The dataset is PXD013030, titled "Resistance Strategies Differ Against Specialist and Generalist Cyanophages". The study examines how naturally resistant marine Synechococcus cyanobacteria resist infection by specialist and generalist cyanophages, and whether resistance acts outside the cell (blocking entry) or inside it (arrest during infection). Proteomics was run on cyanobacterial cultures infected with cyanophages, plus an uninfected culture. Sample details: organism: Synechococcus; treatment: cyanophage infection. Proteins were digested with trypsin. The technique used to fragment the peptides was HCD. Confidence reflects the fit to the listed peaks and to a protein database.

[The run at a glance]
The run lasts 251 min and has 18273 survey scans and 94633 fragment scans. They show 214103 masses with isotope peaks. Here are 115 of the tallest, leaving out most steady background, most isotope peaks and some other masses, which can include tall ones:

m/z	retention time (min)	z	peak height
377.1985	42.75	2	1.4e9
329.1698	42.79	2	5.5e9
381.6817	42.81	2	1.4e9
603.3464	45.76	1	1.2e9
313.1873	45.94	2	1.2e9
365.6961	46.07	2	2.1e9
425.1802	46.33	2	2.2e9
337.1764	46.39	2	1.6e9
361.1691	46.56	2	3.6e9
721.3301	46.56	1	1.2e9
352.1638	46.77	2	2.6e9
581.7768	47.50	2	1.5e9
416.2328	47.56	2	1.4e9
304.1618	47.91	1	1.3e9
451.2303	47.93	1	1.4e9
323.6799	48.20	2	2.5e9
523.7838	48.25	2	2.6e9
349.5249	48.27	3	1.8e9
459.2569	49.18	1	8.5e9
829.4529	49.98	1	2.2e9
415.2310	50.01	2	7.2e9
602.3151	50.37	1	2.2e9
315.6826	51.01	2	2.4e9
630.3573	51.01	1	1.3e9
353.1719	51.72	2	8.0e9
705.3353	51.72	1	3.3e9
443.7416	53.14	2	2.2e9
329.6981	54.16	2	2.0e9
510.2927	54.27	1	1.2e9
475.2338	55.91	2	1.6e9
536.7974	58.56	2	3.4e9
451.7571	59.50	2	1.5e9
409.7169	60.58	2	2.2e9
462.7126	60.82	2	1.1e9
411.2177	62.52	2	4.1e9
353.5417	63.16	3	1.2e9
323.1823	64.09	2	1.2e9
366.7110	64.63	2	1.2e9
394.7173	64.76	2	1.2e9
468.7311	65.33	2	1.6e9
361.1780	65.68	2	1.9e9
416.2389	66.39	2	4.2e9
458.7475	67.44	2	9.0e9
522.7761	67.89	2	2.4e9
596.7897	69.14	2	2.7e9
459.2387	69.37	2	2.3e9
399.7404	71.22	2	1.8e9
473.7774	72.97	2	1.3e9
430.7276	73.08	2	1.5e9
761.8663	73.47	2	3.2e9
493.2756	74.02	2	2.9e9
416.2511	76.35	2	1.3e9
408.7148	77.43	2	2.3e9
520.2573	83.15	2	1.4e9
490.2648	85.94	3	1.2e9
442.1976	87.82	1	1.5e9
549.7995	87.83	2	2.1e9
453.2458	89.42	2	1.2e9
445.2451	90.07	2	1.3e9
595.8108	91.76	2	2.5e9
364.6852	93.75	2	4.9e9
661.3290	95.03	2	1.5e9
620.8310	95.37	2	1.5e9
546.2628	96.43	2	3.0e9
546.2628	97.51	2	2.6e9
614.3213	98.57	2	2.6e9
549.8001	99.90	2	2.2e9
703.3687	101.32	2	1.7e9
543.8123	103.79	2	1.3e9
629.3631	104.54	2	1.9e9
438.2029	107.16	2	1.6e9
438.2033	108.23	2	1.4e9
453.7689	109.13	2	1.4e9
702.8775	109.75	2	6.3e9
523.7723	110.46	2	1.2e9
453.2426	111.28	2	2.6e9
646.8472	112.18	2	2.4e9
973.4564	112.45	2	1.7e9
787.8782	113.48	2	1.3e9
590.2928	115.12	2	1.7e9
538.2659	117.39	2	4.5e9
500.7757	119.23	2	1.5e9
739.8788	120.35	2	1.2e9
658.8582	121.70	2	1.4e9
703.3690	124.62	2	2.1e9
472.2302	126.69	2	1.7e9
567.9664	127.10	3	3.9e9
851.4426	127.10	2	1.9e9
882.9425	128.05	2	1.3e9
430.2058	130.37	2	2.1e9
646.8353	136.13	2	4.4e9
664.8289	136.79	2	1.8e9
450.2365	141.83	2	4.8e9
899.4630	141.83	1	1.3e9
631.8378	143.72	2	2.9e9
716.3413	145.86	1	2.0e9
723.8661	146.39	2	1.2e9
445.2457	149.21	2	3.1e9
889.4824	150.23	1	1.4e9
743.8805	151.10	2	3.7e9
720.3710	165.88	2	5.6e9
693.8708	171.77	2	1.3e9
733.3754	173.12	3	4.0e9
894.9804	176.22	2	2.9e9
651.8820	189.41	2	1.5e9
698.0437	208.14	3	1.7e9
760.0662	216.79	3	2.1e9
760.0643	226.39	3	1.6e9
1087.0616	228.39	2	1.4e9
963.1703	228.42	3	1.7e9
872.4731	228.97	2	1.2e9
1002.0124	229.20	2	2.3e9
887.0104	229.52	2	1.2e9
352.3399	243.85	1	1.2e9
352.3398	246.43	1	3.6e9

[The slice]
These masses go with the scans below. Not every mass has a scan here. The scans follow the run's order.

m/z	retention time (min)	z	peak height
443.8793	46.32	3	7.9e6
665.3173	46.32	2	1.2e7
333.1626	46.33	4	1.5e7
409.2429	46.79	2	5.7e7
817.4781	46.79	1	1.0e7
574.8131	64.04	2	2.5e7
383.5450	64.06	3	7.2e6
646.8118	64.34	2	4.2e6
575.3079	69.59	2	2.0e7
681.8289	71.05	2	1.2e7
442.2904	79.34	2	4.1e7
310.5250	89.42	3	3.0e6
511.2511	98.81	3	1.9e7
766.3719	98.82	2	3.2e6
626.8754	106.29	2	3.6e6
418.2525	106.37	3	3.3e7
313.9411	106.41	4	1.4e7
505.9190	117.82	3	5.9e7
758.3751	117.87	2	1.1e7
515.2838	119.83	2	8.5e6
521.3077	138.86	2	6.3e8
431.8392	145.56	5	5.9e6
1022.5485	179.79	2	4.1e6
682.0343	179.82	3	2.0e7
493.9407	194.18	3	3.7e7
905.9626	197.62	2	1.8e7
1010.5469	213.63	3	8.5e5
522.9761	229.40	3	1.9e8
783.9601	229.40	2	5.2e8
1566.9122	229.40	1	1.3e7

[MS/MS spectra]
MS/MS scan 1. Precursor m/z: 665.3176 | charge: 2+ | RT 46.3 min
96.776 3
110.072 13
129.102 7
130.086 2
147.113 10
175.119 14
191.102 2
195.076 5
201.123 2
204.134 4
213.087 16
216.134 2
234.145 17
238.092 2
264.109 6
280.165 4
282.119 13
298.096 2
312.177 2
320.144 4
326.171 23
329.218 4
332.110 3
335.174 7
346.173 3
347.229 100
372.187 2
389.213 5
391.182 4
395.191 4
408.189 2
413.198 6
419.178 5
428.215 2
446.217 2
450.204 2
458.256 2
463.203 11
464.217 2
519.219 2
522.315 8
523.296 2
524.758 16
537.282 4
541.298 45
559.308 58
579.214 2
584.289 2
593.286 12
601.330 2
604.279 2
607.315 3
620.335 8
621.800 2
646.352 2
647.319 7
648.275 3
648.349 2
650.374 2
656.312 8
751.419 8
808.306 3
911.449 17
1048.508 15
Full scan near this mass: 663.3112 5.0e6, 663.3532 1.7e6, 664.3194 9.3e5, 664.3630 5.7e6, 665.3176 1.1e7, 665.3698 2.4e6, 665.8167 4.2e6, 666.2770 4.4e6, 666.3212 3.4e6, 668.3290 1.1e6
Suggested sequence: SGHHC[Carbamidomethyl]TQPLHR
Confidence: 99%
Runners-up: none in contention
Peaks accounted for:
immonium H: 110.072
y1: 175.119
b3-18: 264.109
b3: 282.119
y2: 312.177
a4: 391.182
b4: 419.178
y4: 522.315
y8^2+: 524.758
b5: 579.214
y9^2+: 593.286
y10^2+: 621.800
y5: 650.374
parent-18^2+: 656.312
y6: 751.419
y7: 911.449
y8: 1048.508

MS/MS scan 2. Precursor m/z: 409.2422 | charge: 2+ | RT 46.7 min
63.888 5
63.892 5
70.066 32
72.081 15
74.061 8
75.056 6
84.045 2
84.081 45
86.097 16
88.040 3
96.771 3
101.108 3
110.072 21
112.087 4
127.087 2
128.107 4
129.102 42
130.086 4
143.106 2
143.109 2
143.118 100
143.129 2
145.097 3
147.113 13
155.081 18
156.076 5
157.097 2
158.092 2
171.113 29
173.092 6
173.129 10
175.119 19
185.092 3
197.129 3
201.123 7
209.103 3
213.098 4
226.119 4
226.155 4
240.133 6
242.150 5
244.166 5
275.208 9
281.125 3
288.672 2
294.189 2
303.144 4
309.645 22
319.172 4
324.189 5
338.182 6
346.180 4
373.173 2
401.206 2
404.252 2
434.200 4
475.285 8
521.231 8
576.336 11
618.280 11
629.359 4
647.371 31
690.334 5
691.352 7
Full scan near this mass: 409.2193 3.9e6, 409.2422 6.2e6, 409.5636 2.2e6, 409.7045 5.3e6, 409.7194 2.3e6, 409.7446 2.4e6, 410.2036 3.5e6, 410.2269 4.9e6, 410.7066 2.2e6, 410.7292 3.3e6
Suggested sequence: GIATAEKK
Confidence: 95%
Runners-up: none in contention
Peaks accounted for:
immonium T: 74.061
immonium E-18: 84.045
immonium K-17: 84.081
immonium L/I: 86.097
immonium K: 101.108
y1-18: 129.102
y1-17: 130.086
a2: 143.118
y1: 147.113
b2: 171.113
b3: 242.150
y2: 275.208
y5^2+: 288.672
y6^2+: 324.189
ATAE internal: 373.173
y3: 404.252
y4: 475.285
y5: 576.336
y6-18: 629.359
y6: 647.371

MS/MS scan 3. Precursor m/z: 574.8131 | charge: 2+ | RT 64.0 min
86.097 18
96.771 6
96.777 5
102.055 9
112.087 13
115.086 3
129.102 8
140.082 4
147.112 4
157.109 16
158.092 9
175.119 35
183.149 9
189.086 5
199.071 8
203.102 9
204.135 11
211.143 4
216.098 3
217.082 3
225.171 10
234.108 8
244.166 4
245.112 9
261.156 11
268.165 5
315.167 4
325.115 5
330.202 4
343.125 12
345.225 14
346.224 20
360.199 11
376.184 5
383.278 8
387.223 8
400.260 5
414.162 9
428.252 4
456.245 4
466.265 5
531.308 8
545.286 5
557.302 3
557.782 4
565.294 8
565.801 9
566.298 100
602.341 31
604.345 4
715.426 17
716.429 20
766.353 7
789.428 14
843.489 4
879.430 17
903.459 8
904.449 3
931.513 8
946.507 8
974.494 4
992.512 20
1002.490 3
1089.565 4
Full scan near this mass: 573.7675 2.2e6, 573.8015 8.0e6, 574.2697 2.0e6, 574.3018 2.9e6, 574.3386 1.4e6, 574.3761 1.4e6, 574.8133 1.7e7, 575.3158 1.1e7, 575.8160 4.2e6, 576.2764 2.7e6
Suggested sequence: RIIYNENAR
Confidence: 99%
Runners-up: none in contention
Peaks accounted for:
immonium L/I: 86.097
immonium E: 102.055
immonium R-17: 112.087
y1-18: 157.109
y1-17: 158.092
y1: 175.119
y3: 360.199
b3: 383.278
parent-18^2+: 565.801
parent-17^2+: 566.298
y6: 766.353
b6: 789.428
y7: 879.430
b7: 903.459
a8: 946.507
b8: 974.494
y8: 992.512

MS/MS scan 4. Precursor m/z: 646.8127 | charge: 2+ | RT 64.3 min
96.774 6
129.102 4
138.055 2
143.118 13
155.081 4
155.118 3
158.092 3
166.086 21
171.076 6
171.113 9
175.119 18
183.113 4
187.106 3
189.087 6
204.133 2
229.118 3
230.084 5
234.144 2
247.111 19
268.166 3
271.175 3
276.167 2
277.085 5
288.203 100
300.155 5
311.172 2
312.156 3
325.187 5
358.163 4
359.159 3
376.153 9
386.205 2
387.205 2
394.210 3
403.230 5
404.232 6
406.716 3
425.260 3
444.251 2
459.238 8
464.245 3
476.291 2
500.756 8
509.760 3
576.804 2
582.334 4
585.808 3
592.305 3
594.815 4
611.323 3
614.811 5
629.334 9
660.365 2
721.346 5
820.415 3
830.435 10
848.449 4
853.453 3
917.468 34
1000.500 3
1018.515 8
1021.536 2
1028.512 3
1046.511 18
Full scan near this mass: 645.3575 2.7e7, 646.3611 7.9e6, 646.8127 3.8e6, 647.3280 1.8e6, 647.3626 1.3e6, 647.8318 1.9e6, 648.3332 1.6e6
Suggested sequence: VM[Oxidation]EPVEQTTSR
Confidence: 99%
Runners-up: none in contention
Peaks accounted for:
y1-17: 158.092
y1: 175.119
b2-64: 183.113
b2: 247.111
b3-64: 312.156
b3: 376.153
y8^2+: 459.238
y4: 464.245
y5: 592.305
parent-64^2+: 614.811
y6: 721.346
y7: 820.415
y8: 917.468
y9: 1046.511

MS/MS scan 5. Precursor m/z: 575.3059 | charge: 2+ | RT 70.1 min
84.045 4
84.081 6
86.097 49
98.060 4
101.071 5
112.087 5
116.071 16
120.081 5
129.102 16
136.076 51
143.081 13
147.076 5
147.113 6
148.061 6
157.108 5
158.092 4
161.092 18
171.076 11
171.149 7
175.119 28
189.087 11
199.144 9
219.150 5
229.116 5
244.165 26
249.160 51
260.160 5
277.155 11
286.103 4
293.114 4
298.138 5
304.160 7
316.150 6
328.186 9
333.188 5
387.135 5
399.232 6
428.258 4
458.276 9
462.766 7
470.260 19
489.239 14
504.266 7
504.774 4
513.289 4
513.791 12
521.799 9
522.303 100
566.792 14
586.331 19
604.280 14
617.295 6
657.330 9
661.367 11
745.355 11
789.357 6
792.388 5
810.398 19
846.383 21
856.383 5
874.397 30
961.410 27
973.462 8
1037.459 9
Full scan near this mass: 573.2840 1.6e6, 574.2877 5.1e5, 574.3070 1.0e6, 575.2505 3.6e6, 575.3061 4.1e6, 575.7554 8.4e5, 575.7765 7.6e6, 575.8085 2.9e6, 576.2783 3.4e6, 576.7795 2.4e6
Suggested sequence: RIIYN[Deamidated]ENAR
Confidence: 40%
Runners-up: none in contention
Peaks accounted for:
immonium E-18: 84.045
immonium L/I: 86.097
immonium R-17: 112.087
immonium Y: 136.076
y1-18: 157.108
y1-17: 158.092
y1: 175.119
y4: 489.239
parent-17^2+: 566.792
y5: 604.280
b5: 661.367

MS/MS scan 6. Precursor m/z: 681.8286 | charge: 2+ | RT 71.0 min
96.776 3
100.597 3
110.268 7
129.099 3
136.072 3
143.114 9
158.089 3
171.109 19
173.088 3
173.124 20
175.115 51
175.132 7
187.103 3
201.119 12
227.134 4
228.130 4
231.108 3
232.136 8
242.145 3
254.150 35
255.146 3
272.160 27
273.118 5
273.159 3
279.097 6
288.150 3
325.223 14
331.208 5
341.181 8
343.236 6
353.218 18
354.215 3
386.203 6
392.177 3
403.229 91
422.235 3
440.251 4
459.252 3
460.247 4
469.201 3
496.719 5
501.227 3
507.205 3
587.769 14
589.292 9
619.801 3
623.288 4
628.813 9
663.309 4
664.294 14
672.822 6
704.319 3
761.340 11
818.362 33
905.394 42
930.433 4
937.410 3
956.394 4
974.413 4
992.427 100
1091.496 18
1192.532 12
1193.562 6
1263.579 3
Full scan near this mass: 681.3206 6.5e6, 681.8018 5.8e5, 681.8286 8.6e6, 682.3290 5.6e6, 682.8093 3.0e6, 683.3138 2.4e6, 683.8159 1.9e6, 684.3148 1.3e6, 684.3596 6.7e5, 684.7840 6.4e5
Suggested sequence: VATVSSGGDEEVGR
Confidence: 99%
Runners-up: none in contention
Peaks accounted for:
b3-18: 254.150
b3: 272.160
y3: 331.208
b4-18: 353.218
b5-18: 440.251
y4: 460.247
y10^2+: 496.719
y12-18^2+: 587.769
y5: 589.292
y13-18^2+: 623.288
parent-18^2+: 672.822
y6: 704.319
y7: 761.340
y8: 818.362
y9: 905.394
y10-18: 974.413
y10: 992.427
y11: 1091.496
y12: 1192.532
y13: 1263.579

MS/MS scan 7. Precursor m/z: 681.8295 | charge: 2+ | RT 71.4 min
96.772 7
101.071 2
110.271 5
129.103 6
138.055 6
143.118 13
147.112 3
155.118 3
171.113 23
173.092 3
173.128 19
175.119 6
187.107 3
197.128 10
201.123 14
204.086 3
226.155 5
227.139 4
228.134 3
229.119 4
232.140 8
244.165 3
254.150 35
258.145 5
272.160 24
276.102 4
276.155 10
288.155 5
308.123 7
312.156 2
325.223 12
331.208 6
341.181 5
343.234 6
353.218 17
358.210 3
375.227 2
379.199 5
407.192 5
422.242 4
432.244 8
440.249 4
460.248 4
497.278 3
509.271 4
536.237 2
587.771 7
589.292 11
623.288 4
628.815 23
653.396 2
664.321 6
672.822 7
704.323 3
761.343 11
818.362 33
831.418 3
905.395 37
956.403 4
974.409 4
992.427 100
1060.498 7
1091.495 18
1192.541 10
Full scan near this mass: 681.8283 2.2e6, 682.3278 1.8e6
The same precursor as scan 6 and at about the same time. Recurring here: that scan's y5, y6, y7, y8, y9, y10, y11 and y12.
Suggested sequence: VATVSSGGDEEVGR
Confidence: 99%
Runners-up: none in contention
Peaks accounted for:
a2: 143.118
b2: 171.113
AT internal: 173.092
TV-28 internal: 173.128
y1: 175.119
VS internal: 187.107
TV internal: 201.123
EV internal: 229.119
y2: 232.140
a3: 244.165
b3-18: 254.150
b3: 272.160
TVS internal: 288.155
y3: 331.208
b4-18: 353.218
b5-18: 440.249
y4: 460.248
y12-18^2+: 587.771
y5: 589.292
y13-18^2+: 623.288
parent-18^2+: 672.822
y6: 704.323
y7: 761.343
y8: 818.362
y9: 905.395
y10-18: 974.409
y10: 992.427
y11: 1091.495
y12: 1192.541

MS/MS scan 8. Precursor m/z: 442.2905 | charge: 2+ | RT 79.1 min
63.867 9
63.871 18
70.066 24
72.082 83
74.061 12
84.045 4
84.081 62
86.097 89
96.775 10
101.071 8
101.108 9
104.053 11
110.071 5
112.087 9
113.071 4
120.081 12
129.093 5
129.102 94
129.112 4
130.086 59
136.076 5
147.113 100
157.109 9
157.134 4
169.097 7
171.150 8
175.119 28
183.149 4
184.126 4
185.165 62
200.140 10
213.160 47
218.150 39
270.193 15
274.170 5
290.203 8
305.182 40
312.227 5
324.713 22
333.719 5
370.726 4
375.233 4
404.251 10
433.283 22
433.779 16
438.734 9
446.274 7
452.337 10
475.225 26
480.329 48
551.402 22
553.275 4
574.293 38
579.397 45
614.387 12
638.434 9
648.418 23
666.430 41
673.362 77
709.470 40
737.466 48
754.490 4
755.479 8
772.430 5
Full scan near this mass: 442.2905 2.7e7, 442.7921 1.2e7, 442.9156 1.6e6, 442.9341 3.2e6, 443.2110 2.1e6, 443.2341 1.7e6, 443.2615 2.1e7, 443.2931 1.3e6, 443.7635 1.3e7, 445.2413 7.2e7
Suggested sequence: RIPIVSAK
Confidence: 98%
Runners-up: none in contention
Peaks accounted for:
immonium P: 70.066
immonium V: 72.082
immonium K-17: 84.081
immonium L/I: 86.097
immonium K: 101.108
immonium R-17: 112.087
y1-18: 129.102
a1: 129.112
y1-17: 130.086
y1: 147.113
IV-28 internal: 185.165
y2-18: 200.140
IV internal: 213.160
y2: 218.150
b2: 270.193
b5^2+: 290.203
y3: 305.182
b6-18^2+: 324.713
b6^2+: 333.719
y4: 404.251
parent-18^2+: 433.283
parent-17^2+: 433.779
a4: 452.337
b4: 480.329
a5: 551.402
b5: 579.397
y6: 614.387
a6: 638.434
b6-18: 648.418
b6: 666.430
a7: 709.470
b7: 737.466

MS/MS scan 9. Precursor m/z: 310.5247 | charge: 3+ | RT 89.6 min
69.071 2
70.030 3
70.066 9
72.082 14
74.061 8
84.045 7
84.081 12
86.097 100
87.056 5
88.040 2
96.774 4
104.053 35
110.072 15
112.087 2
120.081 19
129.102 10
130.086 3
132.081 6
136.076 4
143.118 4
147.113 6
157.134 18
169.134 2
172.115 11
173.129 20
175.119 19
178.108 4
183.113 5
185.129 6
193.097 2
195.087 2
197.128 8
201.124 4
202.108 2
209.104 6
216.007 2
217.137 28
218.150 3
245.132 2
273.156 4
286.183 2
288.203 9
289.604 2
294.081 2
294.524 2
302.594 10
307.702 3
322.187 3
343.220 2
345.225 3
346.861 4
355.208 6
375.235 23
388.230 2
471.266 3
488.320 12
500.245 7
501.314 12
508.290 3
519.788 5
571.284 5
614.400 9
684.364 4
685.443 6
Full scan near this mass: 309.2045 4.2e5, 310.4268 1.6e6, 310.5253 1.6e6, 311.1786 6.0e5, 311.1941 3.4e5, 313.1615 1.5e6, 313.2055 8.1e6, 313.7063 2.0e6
Suggested sequence: MIAIKPTR
Confidence: 35%
Runners-up: none in contention
Peaks accounted for:
immonium P: 70.066
immonium T: 74.061
immonium K-17: 84.081
immonium L/I: 86.097
immonium M: 104.053
immonium R-17: 112.087
IA-28 internal: 157.134
y1: 175.119
y3-18^2+: 178.108
IA internal: 185.129
a2: 217.137
b2: 245.132
y5^2+: 307.702
y6^2+: 343.220
y3-18: 355.208
y4: 501.314
y5: 614.400
y6: 685.443

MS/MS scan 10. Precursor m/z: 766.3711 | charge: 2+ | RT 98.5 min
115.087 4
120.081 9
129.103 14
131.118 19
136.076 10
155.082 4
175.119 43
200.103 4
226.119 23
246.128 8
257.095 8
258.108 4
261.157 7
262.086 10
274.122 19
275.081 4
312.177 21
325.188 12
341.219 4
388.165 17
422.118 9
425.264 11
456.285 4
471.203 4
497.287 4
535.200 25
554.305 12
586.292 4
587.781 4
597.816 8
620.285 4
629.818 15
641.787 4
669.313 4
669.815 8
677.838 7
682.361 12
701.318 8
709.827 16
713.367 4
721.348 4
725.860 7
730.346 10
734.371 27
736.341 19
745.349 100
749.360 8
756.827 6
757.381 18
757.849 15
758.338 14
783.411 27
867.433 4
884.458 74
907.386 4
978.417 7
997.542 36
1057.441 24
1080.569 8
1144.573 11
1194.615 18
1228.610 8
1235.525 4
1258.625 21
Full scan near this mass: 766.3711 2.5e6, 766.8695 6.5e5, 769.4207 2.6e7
Suggested sequence: LC[Carbamidomethyl]NM[Oxidation]ITTQELHR
Confidence: 99%
Runners-up: none in contention
Peaks accounted for:
y1: 175.119
a2: 246.128
QE internal: 258.108
NM[Oxidation] internal: 262.086
b2: 274.122
C[Carbamidomethyl]N internal: 275.081
y2: 312.177
b3: 388.165
C[Carbamidomethyl]NM[Oxidation] internal: 422.118
y3: 425.264
b4-64: 471.203
b4: 535.200
y4: 554.305
y10-64^2+: 597.816
y10^2+: 629.818
y5: 682.361
y11-17^2+: 701.318
y11^2+: 709.827
parent-64^2+: 734.371
y6: 783.411
y7-17: 867.433
y7: 884.458
y8: 997.542
y9: 1144.573
y10-64: 1194.615
y10: 1258.625

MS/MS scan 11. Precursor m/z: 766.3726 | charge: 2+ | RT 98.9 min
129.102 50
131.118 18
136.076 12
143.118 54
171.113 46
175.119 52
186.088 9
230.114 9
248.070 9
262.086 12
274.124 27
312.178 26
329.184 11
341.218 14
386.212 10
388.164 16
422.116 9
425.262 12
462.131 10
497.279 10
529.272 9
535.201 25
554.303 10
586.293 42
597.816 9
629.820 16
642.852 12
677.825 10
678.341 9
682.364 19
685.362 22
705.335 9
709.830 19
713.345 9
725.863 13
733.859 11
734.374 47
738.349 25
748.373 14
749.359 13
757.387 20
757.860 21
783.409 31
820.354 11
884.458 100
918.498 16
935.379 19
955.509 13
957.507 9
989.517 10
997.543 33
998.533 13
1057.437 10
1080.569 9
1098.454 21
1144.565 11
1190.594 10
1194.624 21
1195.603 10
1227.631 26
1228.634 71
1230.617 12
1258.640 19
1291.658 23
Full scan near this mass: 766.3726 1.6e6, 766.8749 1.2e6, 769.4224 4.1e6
The same precursor as scan 10 and at about the same time. Recurring here: that scan's y3, y4, y5, y6, y7, y8, y10^2+ and y11^2+.
Suggested sequence: LC[Carbamidomethyl]NM[Oxidation]ITTQELHR
Confidence: 99%
Runners-up: none in contention
Peaks accounted for:
y1: 175.119
b2: 274.124
y2: 312.178
b3: 388.164
C[Carbamidomethyl]NM[Oxidation] internal: 422.116
y3: 425.262
b4: 535.201
y4: 554.303
y10-64^2+: 597.816
y10^2+: 629.820
y5: 682.364
y11^2+: 709.830
parent-64^2+: 734.374
parent-17^2+: 757.860
y6: 783.409
y7: 884.458
y8: 997.543
y10-64: 1194.624

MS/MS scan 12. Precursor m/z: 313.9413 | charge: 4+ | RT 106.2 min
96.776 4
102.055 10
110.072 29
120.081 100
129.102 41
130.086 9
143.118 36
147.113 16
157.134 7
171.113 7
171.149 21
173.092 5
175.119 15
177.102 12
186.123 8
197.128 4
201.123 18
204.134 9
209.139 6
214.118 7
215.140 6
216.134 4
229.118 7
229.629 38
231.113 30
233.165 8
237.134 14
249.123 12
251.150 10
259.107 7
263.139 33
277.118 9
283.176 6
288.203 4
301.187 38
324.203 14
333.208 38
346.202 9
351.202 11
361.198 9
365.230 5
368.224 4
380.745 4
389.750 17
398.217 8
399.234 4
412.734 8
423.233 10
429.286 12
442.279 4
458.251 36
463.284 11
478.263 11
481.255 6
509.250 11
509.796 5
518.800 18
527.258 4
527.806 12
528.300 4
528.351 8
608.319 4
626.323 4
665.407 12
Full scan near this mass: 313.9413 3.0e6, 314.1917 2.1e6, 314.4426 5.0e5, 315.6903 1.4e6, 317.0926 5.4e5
Suggested sequence: VVEFLHVKPGK
Confidence: 99%
Runners-up: none in contention
Peaks accounted for:
immonium E: 102.055
immonium H: 110.072
immonium F: 120.081
y1-18: 129.102
y1-17: 130.086
y1: 147.113
a2: 171.149
y2-18: 186.123
y2: 204.134
y3-18: 283.176
y3: 301.187
y6^2+: 333.208
HVK internal: 365.230
y7^2+: 389.750
FLH internal: 398.217
b7^2+: 412.734
y4: 429.286
y8^2+: 463.284
y9-18^2+: 518.800
EFLH internal: 527.258
y9^2+: 527.806
y5: 528.351
y6: 665.407

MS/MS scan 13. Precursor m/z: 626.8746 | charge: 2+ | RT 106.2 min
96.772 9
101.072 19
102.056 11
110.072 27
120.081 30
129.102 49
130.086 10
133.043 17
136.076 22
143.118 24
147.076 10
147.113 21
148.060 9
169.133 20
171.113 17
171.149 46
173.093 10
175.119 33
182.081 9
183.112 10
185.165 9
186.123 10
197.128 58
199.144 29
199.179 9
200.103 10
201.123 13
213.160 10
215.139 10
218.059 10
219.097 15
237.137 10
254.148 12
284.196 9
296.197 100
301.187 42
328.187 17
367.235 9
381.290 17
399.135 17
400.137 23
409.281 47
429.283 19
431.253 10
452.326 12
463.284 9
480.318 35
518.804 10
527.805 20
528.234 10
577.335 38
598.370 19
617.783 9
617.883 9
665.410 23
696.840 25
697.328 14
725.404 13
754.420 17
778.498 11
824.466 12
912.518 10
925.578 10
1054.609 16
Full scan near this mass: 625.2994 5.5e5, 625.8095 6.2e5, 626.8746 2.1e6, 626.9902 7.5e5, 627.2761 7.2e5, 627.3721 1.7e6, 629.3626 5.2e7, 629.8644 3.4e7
Same neutral mass as scan 12, at another charge and at about the same time. Recurring here: scan 12's y1, y3, y4, y6, y8^2+ and y9^2+.
Suggested sequence: VVEFLHVKPGK
Confidence: 99%
Runners-up: none in contention
Peaks accounted for:
immonium E: 102.056
immonium H: 110.072
immonium F: 120.081
y1-18: 129.102
y1-17: 130.086
y1: 147.113
a2: 171.149
y2-18: 186.123
b2: 199.144
y3: 301.187
b3: 328.187
y4: 429.283
y8^2+: 463.284
y9-18^2+: 518.804
y9^2+: 527.805
y10^2+: 577.335
y6: 665.410
b6: 725.404
y7: 778.498
b7: 824.466
y9: 1054.609

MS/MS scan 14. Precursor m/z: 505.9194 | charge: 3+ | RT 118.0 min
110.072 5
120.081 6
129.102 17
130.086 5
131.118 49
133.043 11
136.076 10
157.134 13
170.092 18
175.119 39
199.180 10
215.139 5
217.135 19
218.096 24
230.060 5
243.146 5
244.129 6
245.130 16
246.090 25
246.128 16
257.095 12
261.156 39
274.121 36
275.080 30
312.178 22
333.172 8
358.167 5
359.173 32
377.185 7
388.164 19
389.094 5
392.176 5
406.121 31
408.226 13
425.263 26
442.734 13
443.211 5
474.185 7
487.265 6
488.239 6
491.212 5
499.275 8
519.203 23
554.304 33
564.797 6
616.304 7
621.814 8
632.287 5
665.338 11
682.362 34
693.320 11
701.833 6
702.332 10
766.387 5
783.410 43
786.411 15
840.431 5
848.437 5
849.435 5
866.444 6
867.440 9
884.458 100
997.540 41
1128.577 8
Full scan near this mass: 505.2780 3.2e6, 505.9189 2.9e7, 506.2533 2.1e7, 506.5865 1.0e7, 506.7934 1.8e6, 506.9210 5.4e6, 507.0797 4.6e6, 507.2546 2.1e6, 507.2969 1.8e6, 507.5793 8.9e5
Against scan 10, this peptide measures about 15.99 Da lighter. The peaks in common include that scan's y1, y2, y3, y4, y5, y6, y7 and y8. Moved by the same mass, divided by the ion's charge: that scan's b4 to 519.203, y9 to 1128.577, y10^2+ to 621.814, y11^2+ to 701.833.
Suggested sequence: LC[Carbamidomethyl]NMITTQELHR
Confidence: 99%
Runners-up: none in contention
Peaks accounted for:
immonium H: 110.072
immonium C(cam): 133.043
y1: 175.119
IT internal: 215.139
MI-28 internal: 217.135
NM-28 internal: 218.096
MI internal: 245.130
NM internal: 246.090
a2: 246.128
b2: 274.121
C[Carbamidomethyl]N internal: 275.080
y2: 312.178
y5-17^2+: 333.172
NMI internal: 359.173
b3: 388.164
C[Carbamidomethyl]NM internal: 406.121
y3: 425.263
y7^2+: 442.734
a4: 491.212
y8^2+: 499.275
b4: 519.203
y4: 554.304
y9^2+: 564.797
y10^2+: 621.814
b5: 632.287
y5-17: 665.338
y5: 682.362
y11-17^2+: 693.320
y11^2+: 701.833
y11^2+ 13C: 702.332
y6-17: 766.387
y6: 783.410
y7-18: 866.444
y7-17: 867.440
y7: 884.458
y8: 997.540
y9: 1128.577

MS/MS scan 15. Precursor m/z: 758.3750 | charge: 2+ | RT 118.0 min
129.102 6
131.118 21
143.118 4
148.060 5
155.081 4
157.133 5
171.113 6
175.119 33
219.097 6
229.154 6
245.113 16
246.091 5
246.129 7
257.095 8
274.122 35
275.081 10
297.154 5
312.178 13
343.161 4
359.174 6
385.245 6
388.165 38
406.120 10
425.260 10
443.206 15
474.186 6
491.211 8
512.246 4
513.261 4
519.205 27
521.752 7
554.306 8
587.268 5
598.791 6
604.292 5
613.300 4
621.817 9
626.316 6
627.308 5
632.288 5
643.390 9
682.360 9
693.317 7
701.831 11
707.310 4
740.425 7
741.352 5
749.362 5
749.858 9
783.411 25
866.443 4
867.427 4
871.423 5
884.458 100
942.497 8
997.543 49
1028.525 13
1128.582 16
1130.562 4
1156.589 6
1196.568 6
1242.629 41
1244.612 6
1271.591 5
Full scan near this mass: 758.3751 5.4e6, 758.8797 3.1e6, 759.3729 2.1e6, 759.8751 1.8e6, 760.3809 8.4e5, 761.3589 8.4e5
Same neutral mass as scan 14, at another charge and at about the same time. The peaks in common include that scan's y4, y5, y6, y7, y8, y9, y10^2+ and y11^2+.
Suggested sequence: LC[Carbamidomethyl]NMITTQELHR
Confidence: 99%
Runners-up: none in contention
Peaks accounted for:
y1: 175.119
NM internal: 246.091
a2: 246.129
b2: 274.122
C[Carbamidomethyl]N internal: 275.081
y2: 312.178
NMI internal: 359.174
b3: 388.165
C[Carbamidomethyl]NM internal: 406.120
y3: 425.260
a4: 491.211
b4: 519.205
y4: 554.306
a5: 604.292
y10-17^2+: 613.300
y10^2+: 621.817
b5: 632.288
y5: 682.360
y11-17^2+: 693.317
y11^2+: 701.831
parent-18^2+: 749.362
parent-17^2+: 749.858
y6: 783.411
y7-18: 866.443
y7-17: 867.427
y7: 884.458
y8: 997.543
y9: 1128.582
y10: 1242.629

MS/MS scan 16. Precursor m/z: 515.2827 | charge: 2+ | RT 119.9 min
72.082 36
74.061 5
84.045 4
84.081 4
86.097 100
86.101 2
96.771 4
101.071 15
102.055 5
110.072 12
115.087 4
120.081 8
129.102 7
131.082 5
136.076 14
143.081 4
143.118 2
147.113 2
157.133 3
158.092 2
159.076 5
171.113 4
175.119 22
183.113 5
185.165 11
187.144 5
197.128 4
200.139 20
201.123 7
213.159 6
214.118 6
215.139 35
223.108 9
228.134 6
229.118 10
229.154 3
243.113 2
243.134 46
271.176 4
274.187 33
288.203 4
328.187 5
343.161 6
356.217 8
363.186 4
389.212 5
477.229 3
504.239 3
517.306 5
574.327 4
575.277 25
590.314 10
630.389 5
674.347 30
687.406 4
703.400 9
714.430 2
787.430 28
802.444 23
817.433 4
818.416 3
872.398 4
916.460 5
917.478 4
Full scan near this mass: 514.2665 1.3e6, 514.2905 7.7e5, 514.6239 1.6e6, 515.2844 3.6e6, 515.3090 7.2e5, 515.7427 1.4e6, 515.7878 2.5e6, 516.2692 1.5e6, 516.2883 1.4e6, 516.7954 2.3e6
Suggested sequence: LEIVADDVR
Confidence: 99%
Runners-up: none in contention
Peaks accounted for:
immonium V: 72.082
immonium E-18: 84.045
immonium L/I: 86.097
immonium E: 102.055
VA-28 internal: 143.118
y1-17: 158.092
VA internal: 171.113
y1: 175.119
IV-28 internal: 185.165
IV internal: 213.159
a2: 215.139
b2: 243.134
y2: 274.187
b3: 356.217
y3: 389.212
y4: 504.239
y5: 575.277
y6: 674.347
y7: 787.430

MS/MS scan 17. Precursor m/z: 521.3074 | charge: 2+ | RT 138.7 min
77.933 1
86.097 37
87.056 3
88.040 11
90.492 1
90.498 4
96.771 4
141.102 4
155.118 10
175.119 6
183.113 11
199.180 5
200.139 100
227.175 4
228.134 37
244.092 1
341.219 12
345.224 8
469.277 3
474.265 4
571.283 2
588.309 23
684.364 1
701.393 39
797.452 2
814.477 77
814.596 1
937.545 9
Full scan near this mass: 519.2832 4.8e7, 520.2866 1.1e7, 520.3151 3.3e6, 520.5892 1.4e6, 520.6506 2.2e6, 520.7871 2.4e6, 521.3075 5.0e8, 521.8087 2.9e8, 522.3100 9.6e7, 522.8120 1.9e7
Suggested sequence: NILLNEGLR
Confidence: 65%
Runners-up: NILLNEGIR 30%
Fragments explained for the leading candidate:
immonium L/I: 86.097
a1: 87.056
y1: 175.119
IL-28 internal: 199.180
a2: 200.139
IL internal: 227.175
b2: 228.134
NE internal: 244.092
b3: 341.219
y3: 345.224
y4: 474.265
y5-17: 571.283
y5: 588.309
y6-17: 684.364
y6: 701.393
y7-17: 797.452
y7: 814.477

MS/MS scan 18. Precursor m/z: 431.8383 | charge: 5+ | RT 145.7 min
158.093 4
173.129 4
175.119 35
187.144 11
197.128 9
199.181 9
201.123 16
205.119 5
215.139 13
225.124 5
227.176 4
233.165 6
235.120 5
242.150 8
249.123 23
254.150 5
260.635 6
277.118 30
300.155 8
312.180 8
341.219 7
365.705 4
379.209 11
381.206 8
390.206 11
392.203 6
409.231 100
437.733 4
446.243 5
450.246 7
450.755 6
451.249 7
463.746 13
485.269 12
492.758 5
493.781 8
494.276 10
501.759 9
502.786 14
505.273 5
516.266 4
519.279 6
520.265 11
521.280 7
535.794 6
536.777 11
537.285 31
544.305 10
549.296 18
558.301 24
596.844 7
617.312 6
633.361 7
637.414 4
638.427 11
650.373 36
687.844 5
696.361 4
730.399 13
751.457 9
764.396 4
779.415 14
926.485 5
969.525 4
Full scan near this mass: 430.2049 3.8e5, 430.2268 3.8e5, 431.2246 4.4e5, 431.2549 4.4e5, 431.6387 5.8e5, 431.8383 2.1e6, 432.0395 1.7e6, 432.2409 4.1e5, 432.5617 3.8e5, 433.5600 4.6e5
Suggested sequence: LTGLHAHIGSQIFELEPHR
Confidence: 90%
Runners-up: none in contention
Peaks accounted for:
y1-17: 158.093
y1: 175.119
a2: 187.144
b2-18: 197.128
y3^2+: 205.119
b2: 215.139
PH internal: 235.120
QI internal: 242.150
FE-28 internal: 249.123
b3-18: 254.150
y4-18^2+: 260.635
FE internal: 277.118
y2: 312.180
b7^2+: 365.705
GLHA internal: 379.209
y9^3+: 390.206
y3-17: 392.203
y3: 409.231
b9^2+: 450.755
b10-18^2+: 485.269
b10^2+: 494.276
y4-18: 520.265
b11-18^2+: 549.296
b11^2+: 558.301
b7: 730.399
b10-18: 969.525

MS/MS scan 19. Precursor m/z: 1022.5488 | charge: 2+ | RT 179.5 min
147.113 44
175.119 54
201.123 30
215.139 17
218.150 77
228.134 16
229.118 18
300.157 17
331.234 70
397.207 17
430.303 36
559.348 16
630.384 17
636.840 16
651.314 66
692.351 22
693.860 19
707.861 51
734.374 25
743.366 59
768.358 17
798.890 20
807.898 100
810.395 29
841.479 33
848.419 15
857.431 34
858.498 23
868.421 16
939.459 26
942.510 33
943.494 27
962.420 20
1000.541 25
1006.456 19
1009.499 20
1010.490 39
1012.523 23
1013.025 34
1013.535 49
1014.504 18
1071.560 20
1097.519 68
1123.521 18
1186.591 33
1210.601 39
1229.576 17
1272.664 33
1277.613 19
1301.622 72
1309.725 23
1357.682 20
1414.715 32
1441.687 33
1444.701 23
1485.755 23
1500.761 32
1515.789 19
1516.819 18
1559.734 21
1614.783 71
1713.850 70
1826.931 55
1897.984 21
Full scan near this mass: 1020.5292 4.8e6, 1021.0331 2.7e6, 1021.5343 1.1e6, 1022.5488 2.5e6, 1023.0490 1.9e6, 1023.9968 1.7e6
Suggested sequence: TLLREEVTEDDIAEVIAK
Confidence: 99%
Runners-up: none in contention
Peaks accounted for:
y1: 147.113
y2-17: 201.123
b2: 215.139
y2: 218.150
EV internal: 229.118
DIA internal: 300.157
y3: 331.234
y4: 430.303
y5: 559.348
y6: 630.384
b11^2+: 651.314
b12^2+: 707.861
b13-18^2+: 734.374
b13^2+: 743.366
b14-18^2+: 798.890
b14^2+: 807.898
b7: 841.479
b15-18^2+: 848.419
b15^2+: 857.431
y8: 858.498
b8: 942.510
parent-18^2+: 1013.535
b9: 1071.560
b10: 1186.591
b11: 1301.622
b12: 1414.715
b13: 1485.755
b14: 1614.783
b15: 1713.850
b16: 1826.931
b17: 1897.984
Likely interfering peptide: ASLNTDSFISAASFQETTR, 2+, precursor 1023.50. Ions: y1 175.119, y7 868.421, y8 939.459, y9 1010.490, y10 1097.519, y11 1210.601, y12 1357.682, y13 1444.701, y14 1559.734

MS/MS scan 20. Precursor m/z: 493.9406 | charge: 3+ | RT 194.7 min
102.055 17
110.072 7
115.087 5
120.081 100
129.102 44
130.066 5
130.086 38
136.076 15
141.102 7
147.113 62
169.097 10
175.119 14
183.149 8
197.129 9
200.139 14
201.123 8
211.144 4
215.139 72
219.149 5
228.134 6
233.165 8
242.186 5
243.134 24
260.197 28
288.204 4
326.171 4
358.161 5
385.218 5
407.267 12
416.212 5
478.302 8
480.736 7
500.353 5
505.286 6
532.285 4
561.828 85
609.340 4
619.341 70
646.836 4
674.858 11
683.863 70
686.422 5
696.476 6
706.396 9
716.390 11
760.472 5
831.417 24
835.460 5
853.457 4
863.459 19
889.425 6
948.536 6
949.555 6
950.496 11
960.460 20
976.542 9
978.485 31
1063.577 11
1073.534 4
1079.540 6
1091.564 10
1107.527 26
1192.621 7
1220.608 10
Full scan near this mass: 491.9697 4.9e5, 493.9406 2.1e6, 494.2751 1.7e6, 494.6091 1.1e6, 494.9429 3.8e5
Suggested sequence: LEDIRFPMAFIK
Confidence: 99%
Runners-up: none in contention
Peaks accounted for:
immonium E: 102.055
immonium F: 120.081
y1-18: 129.102
y1-17: 130.086
y1: 147.113
a2: 215.139
y2-18: 242.186
b2: 243.134
y2: 260.197
b3: 358.161
DIR internal: 385.218
y3: 407.267
y4: 478.302
y8^2+: 505.286
DIRF internal: 532.285
y9^2+: 561.828
y5: 609.340
y10^2+: 619.341
y11-18^2+: 674.858
y11^2+: 683.863
y6: 706.396
y7: 853.457
a10: 1192.621
b10: 1220.608

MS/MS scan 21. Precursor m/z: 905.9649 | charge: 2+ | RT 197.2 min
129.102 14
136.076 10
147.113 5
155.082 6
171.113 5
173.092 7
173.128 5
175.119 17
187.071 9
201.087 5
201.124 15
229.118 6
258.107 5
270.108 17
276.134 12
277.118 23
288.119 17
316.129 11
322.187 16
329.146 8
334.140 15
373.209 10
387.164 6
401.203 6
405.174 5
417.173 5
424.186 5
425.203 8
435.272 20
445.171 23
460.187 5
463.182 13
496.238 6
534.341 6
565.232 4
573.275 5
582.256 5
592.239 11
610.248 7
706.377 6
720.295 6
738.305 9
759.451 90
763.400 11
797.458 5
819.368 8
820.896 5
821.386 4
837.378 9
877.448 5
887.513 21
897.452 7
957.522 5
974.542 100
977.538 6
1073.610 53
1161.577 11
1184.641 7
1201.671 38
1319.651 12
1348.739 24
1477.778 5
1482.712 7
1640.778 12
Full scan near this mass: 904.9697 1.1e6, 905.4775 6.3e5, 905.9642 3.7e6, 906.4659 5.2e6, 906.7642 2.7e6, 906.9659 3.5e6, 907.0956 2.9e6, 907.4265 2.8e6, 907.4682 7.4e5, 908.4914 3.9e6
Suggested sequence: EGFEFQVSQPQVIFR
Confidence: 99%
Runners-up: none in contention
Peaks accounted for:
y1: 175.119
b2: 187.071
FQ internal: 276.134
FE internal: 277.118
b3-18: 316.129
y2: 322.187
b3: 334.140
EFQ-18 internal: 387.164
EFQ internal: 405.174
FEF internal: 424.186
y3: 435.272
b4-18: 445.171
b4: 463.182
y4: 534.341
a5: 582.256
b5-18: 592.239
b5: 610.248
b6-18: 720.295
b6: 738.305
y6: 759.451
b7-18: 819.368
b7: 837.378
y7: 887.513
parent-17^2+: 897.452
y8-17: 957.522
y8: 974.542
y9: 1073.610
y10-17: 1184.641
y10: 1201.671
y11: 1348.739
y12: 1477.778

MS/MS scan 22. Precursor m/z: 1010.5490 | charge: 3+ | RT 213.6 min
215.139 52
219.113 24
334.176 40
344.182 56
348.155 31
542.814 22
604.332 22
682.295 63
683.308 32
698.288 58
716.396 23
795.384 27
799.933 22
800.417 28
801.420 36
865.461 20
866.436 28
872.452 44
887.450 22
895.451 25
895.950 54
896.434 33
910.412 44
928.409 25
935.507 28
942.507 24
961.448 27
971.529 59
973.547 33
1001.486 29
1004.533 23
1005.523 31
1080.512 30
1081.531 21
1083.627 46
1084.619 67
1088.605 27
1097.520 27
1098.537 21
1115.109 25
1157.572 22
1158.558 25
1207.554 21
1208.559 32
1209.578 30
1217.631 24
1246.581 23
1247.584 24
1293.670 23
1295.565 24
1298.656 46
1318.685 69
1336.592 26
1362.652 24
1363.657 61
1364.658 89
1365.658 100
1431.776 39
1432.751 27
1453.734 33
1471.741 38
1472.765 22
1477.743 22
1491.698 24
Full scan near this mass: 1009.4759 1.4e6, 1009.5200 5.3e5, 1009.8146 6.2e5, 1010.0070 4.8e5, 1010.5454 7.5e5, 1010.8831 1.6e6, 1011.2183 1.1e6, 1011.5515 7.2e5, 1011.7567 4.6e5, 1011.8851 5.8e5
Suggested sequence: KAMLEDIAVLTN[Deamidated]GQLITEDAGLKLENTK
Confidence: 80%
Runners-up: none in contention
Peaks accounted for:
ITE internal: 344.182
b10^2+: 542.814
y5: 604.332
y13^2+: 716.396
b15^2+: 799.933
b7: 801.420
y16^2+: 865.461
b8: 872.452
b9: 971.529
parent-18^3+: 1004.533
b10: 1084.619
y10: 1088.605
y21^2+: 1115.109
y11: 1217.631
y24^2+: 1293.670
y12: 1318.685
y13: 1431.776

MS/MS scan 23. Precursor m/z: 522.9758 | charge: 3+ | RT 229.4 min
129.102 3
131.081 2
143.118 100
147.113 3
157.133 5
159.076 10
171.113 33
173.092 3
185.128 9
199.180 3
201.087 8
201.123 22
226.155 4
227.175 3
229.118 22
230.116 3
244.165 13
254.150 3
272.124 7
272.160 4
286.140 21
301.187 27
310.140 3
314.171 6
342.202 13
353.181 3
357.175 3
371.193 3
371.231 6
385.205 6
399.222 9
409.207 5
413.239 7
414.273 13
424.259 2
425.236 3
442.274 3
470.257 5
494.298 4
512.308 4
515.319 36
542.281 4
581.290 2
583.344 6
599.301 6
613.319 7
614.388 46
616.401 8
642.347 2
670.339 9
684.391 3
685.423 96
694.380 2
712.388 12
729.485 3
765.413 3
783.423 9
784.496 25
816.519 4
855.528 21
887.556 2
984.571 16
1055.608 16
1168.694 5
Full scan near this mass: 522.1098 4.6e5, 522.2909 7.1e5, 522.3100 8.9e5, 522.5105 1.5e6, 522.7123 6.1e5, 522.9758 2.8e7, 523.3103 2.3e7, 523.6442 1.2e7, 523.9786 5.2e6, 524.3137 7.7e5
Suggested sequence: GIDILAEAVAVTLGPK
Confidence: 99%
Runners-up: none in contention
Peaks accounted for:
y1-18: 129.102
a2: 143.118
y1: 147.113
LA-28 internal: 157.133
b2: 171.113
AE-28 internal: 173.092
LA internal: 185.128
IL-28 internal: 199.180
AE internal: 201.087
VT internal: 201.123
y2-18: 226.155
IL internal: 227.175
ID internal: 229.118
y2: 244.165
AVT-18 internal: 254.150
AEA internal: 272.124
AVT internal: 272.160
b3: 286.140
y3: 301.187
LAE internal: 314.171
IDI internal: 342.202
AEAV internal: 371.193
a4: 371.231
LAEA internal: 385.205
b4: 399.222
DILA internal: 413.239
y4: 414.273
b5-18: 494.298
b5: 512.308
y5: 515.319
b6: 583.344
y6: 614.388
a7: 684.391
y7: 685.423
b7-18: 694.380
b7: 712.388
b8-18: 765.413
b8: 783.423
y8: 784.496
y9: 855.528
y10: 984.571
y11: 1055.608
y12: 1168.694

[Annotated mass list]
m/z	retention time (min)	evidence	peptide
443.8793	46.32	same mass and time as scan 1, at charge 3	SGHHC[Carbamidomethyl]TQPLHR
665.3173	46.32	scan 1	SGHHC[Carbamidomethyl]TQPLHR
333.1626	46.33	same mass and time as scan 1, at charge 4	SGHHC[Carbamidomethyl]TQPLHR
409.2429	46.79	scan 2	GIATAEKK
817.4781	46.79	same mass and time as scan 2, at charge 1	GIATAEKK
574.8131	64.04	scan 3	RIIYNENAR
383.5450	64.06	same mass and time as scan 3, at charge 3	RIIYNENAR
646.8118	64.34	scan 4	VM[Oxidation]EPVEQTTSR
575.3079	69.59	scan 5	RIIYN[Deamidated]ENAR (only a guess)
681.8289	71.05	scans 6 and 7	VATVSSGGDEEVGR
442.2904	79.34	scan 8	RIPIVSAK
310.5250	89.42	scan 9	MIAIKPTR (only a guess)
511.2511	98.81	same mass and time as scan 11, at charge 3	LC[Carbamidomethyl]NM[Oxidation]ITTQELHR
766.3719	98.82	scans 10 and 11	LC[Carbamidomethyl]NM[Oxidation]ITTQELHR
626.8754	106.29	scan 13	VVEFLHVKPGK
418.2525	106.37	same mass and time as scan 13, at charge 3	VVEFLHVKPGK
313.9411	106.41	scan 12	VVEFLHVKPGK
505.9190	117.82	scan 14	LC[Carbamidomethyl]NMITTQELHR
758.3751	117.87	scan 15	LC[Carbamidomethyl]NMITTQELHR
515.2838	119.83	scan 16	LEIVADDVR
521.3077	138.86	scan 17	NILLNEGLR (I or L uncertain)
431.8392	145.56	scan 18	LTGLHAHIGSQIFELEPHR
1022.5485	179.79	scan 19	TLLREEVTEDDIAEVIAK
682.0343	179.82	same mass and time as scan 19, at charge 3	TLLREEVTEDDIAEVIAK
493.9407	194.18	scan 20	LEDIRFPMAFIK
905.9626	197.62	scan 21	EGFEFQVSQPQVIFR
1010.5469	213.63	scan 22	KAMLEDIAVLTN[Deamidated]GQLITEDAGLKLENTK (uncertain)
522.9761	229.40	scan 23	GIDILAEAVAVTLGPK
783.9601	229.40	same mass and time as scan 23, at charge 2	GIDILAEAVAVTLGPK
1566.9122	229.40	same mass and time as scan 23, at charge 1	GIDILAEAVAVTLGPK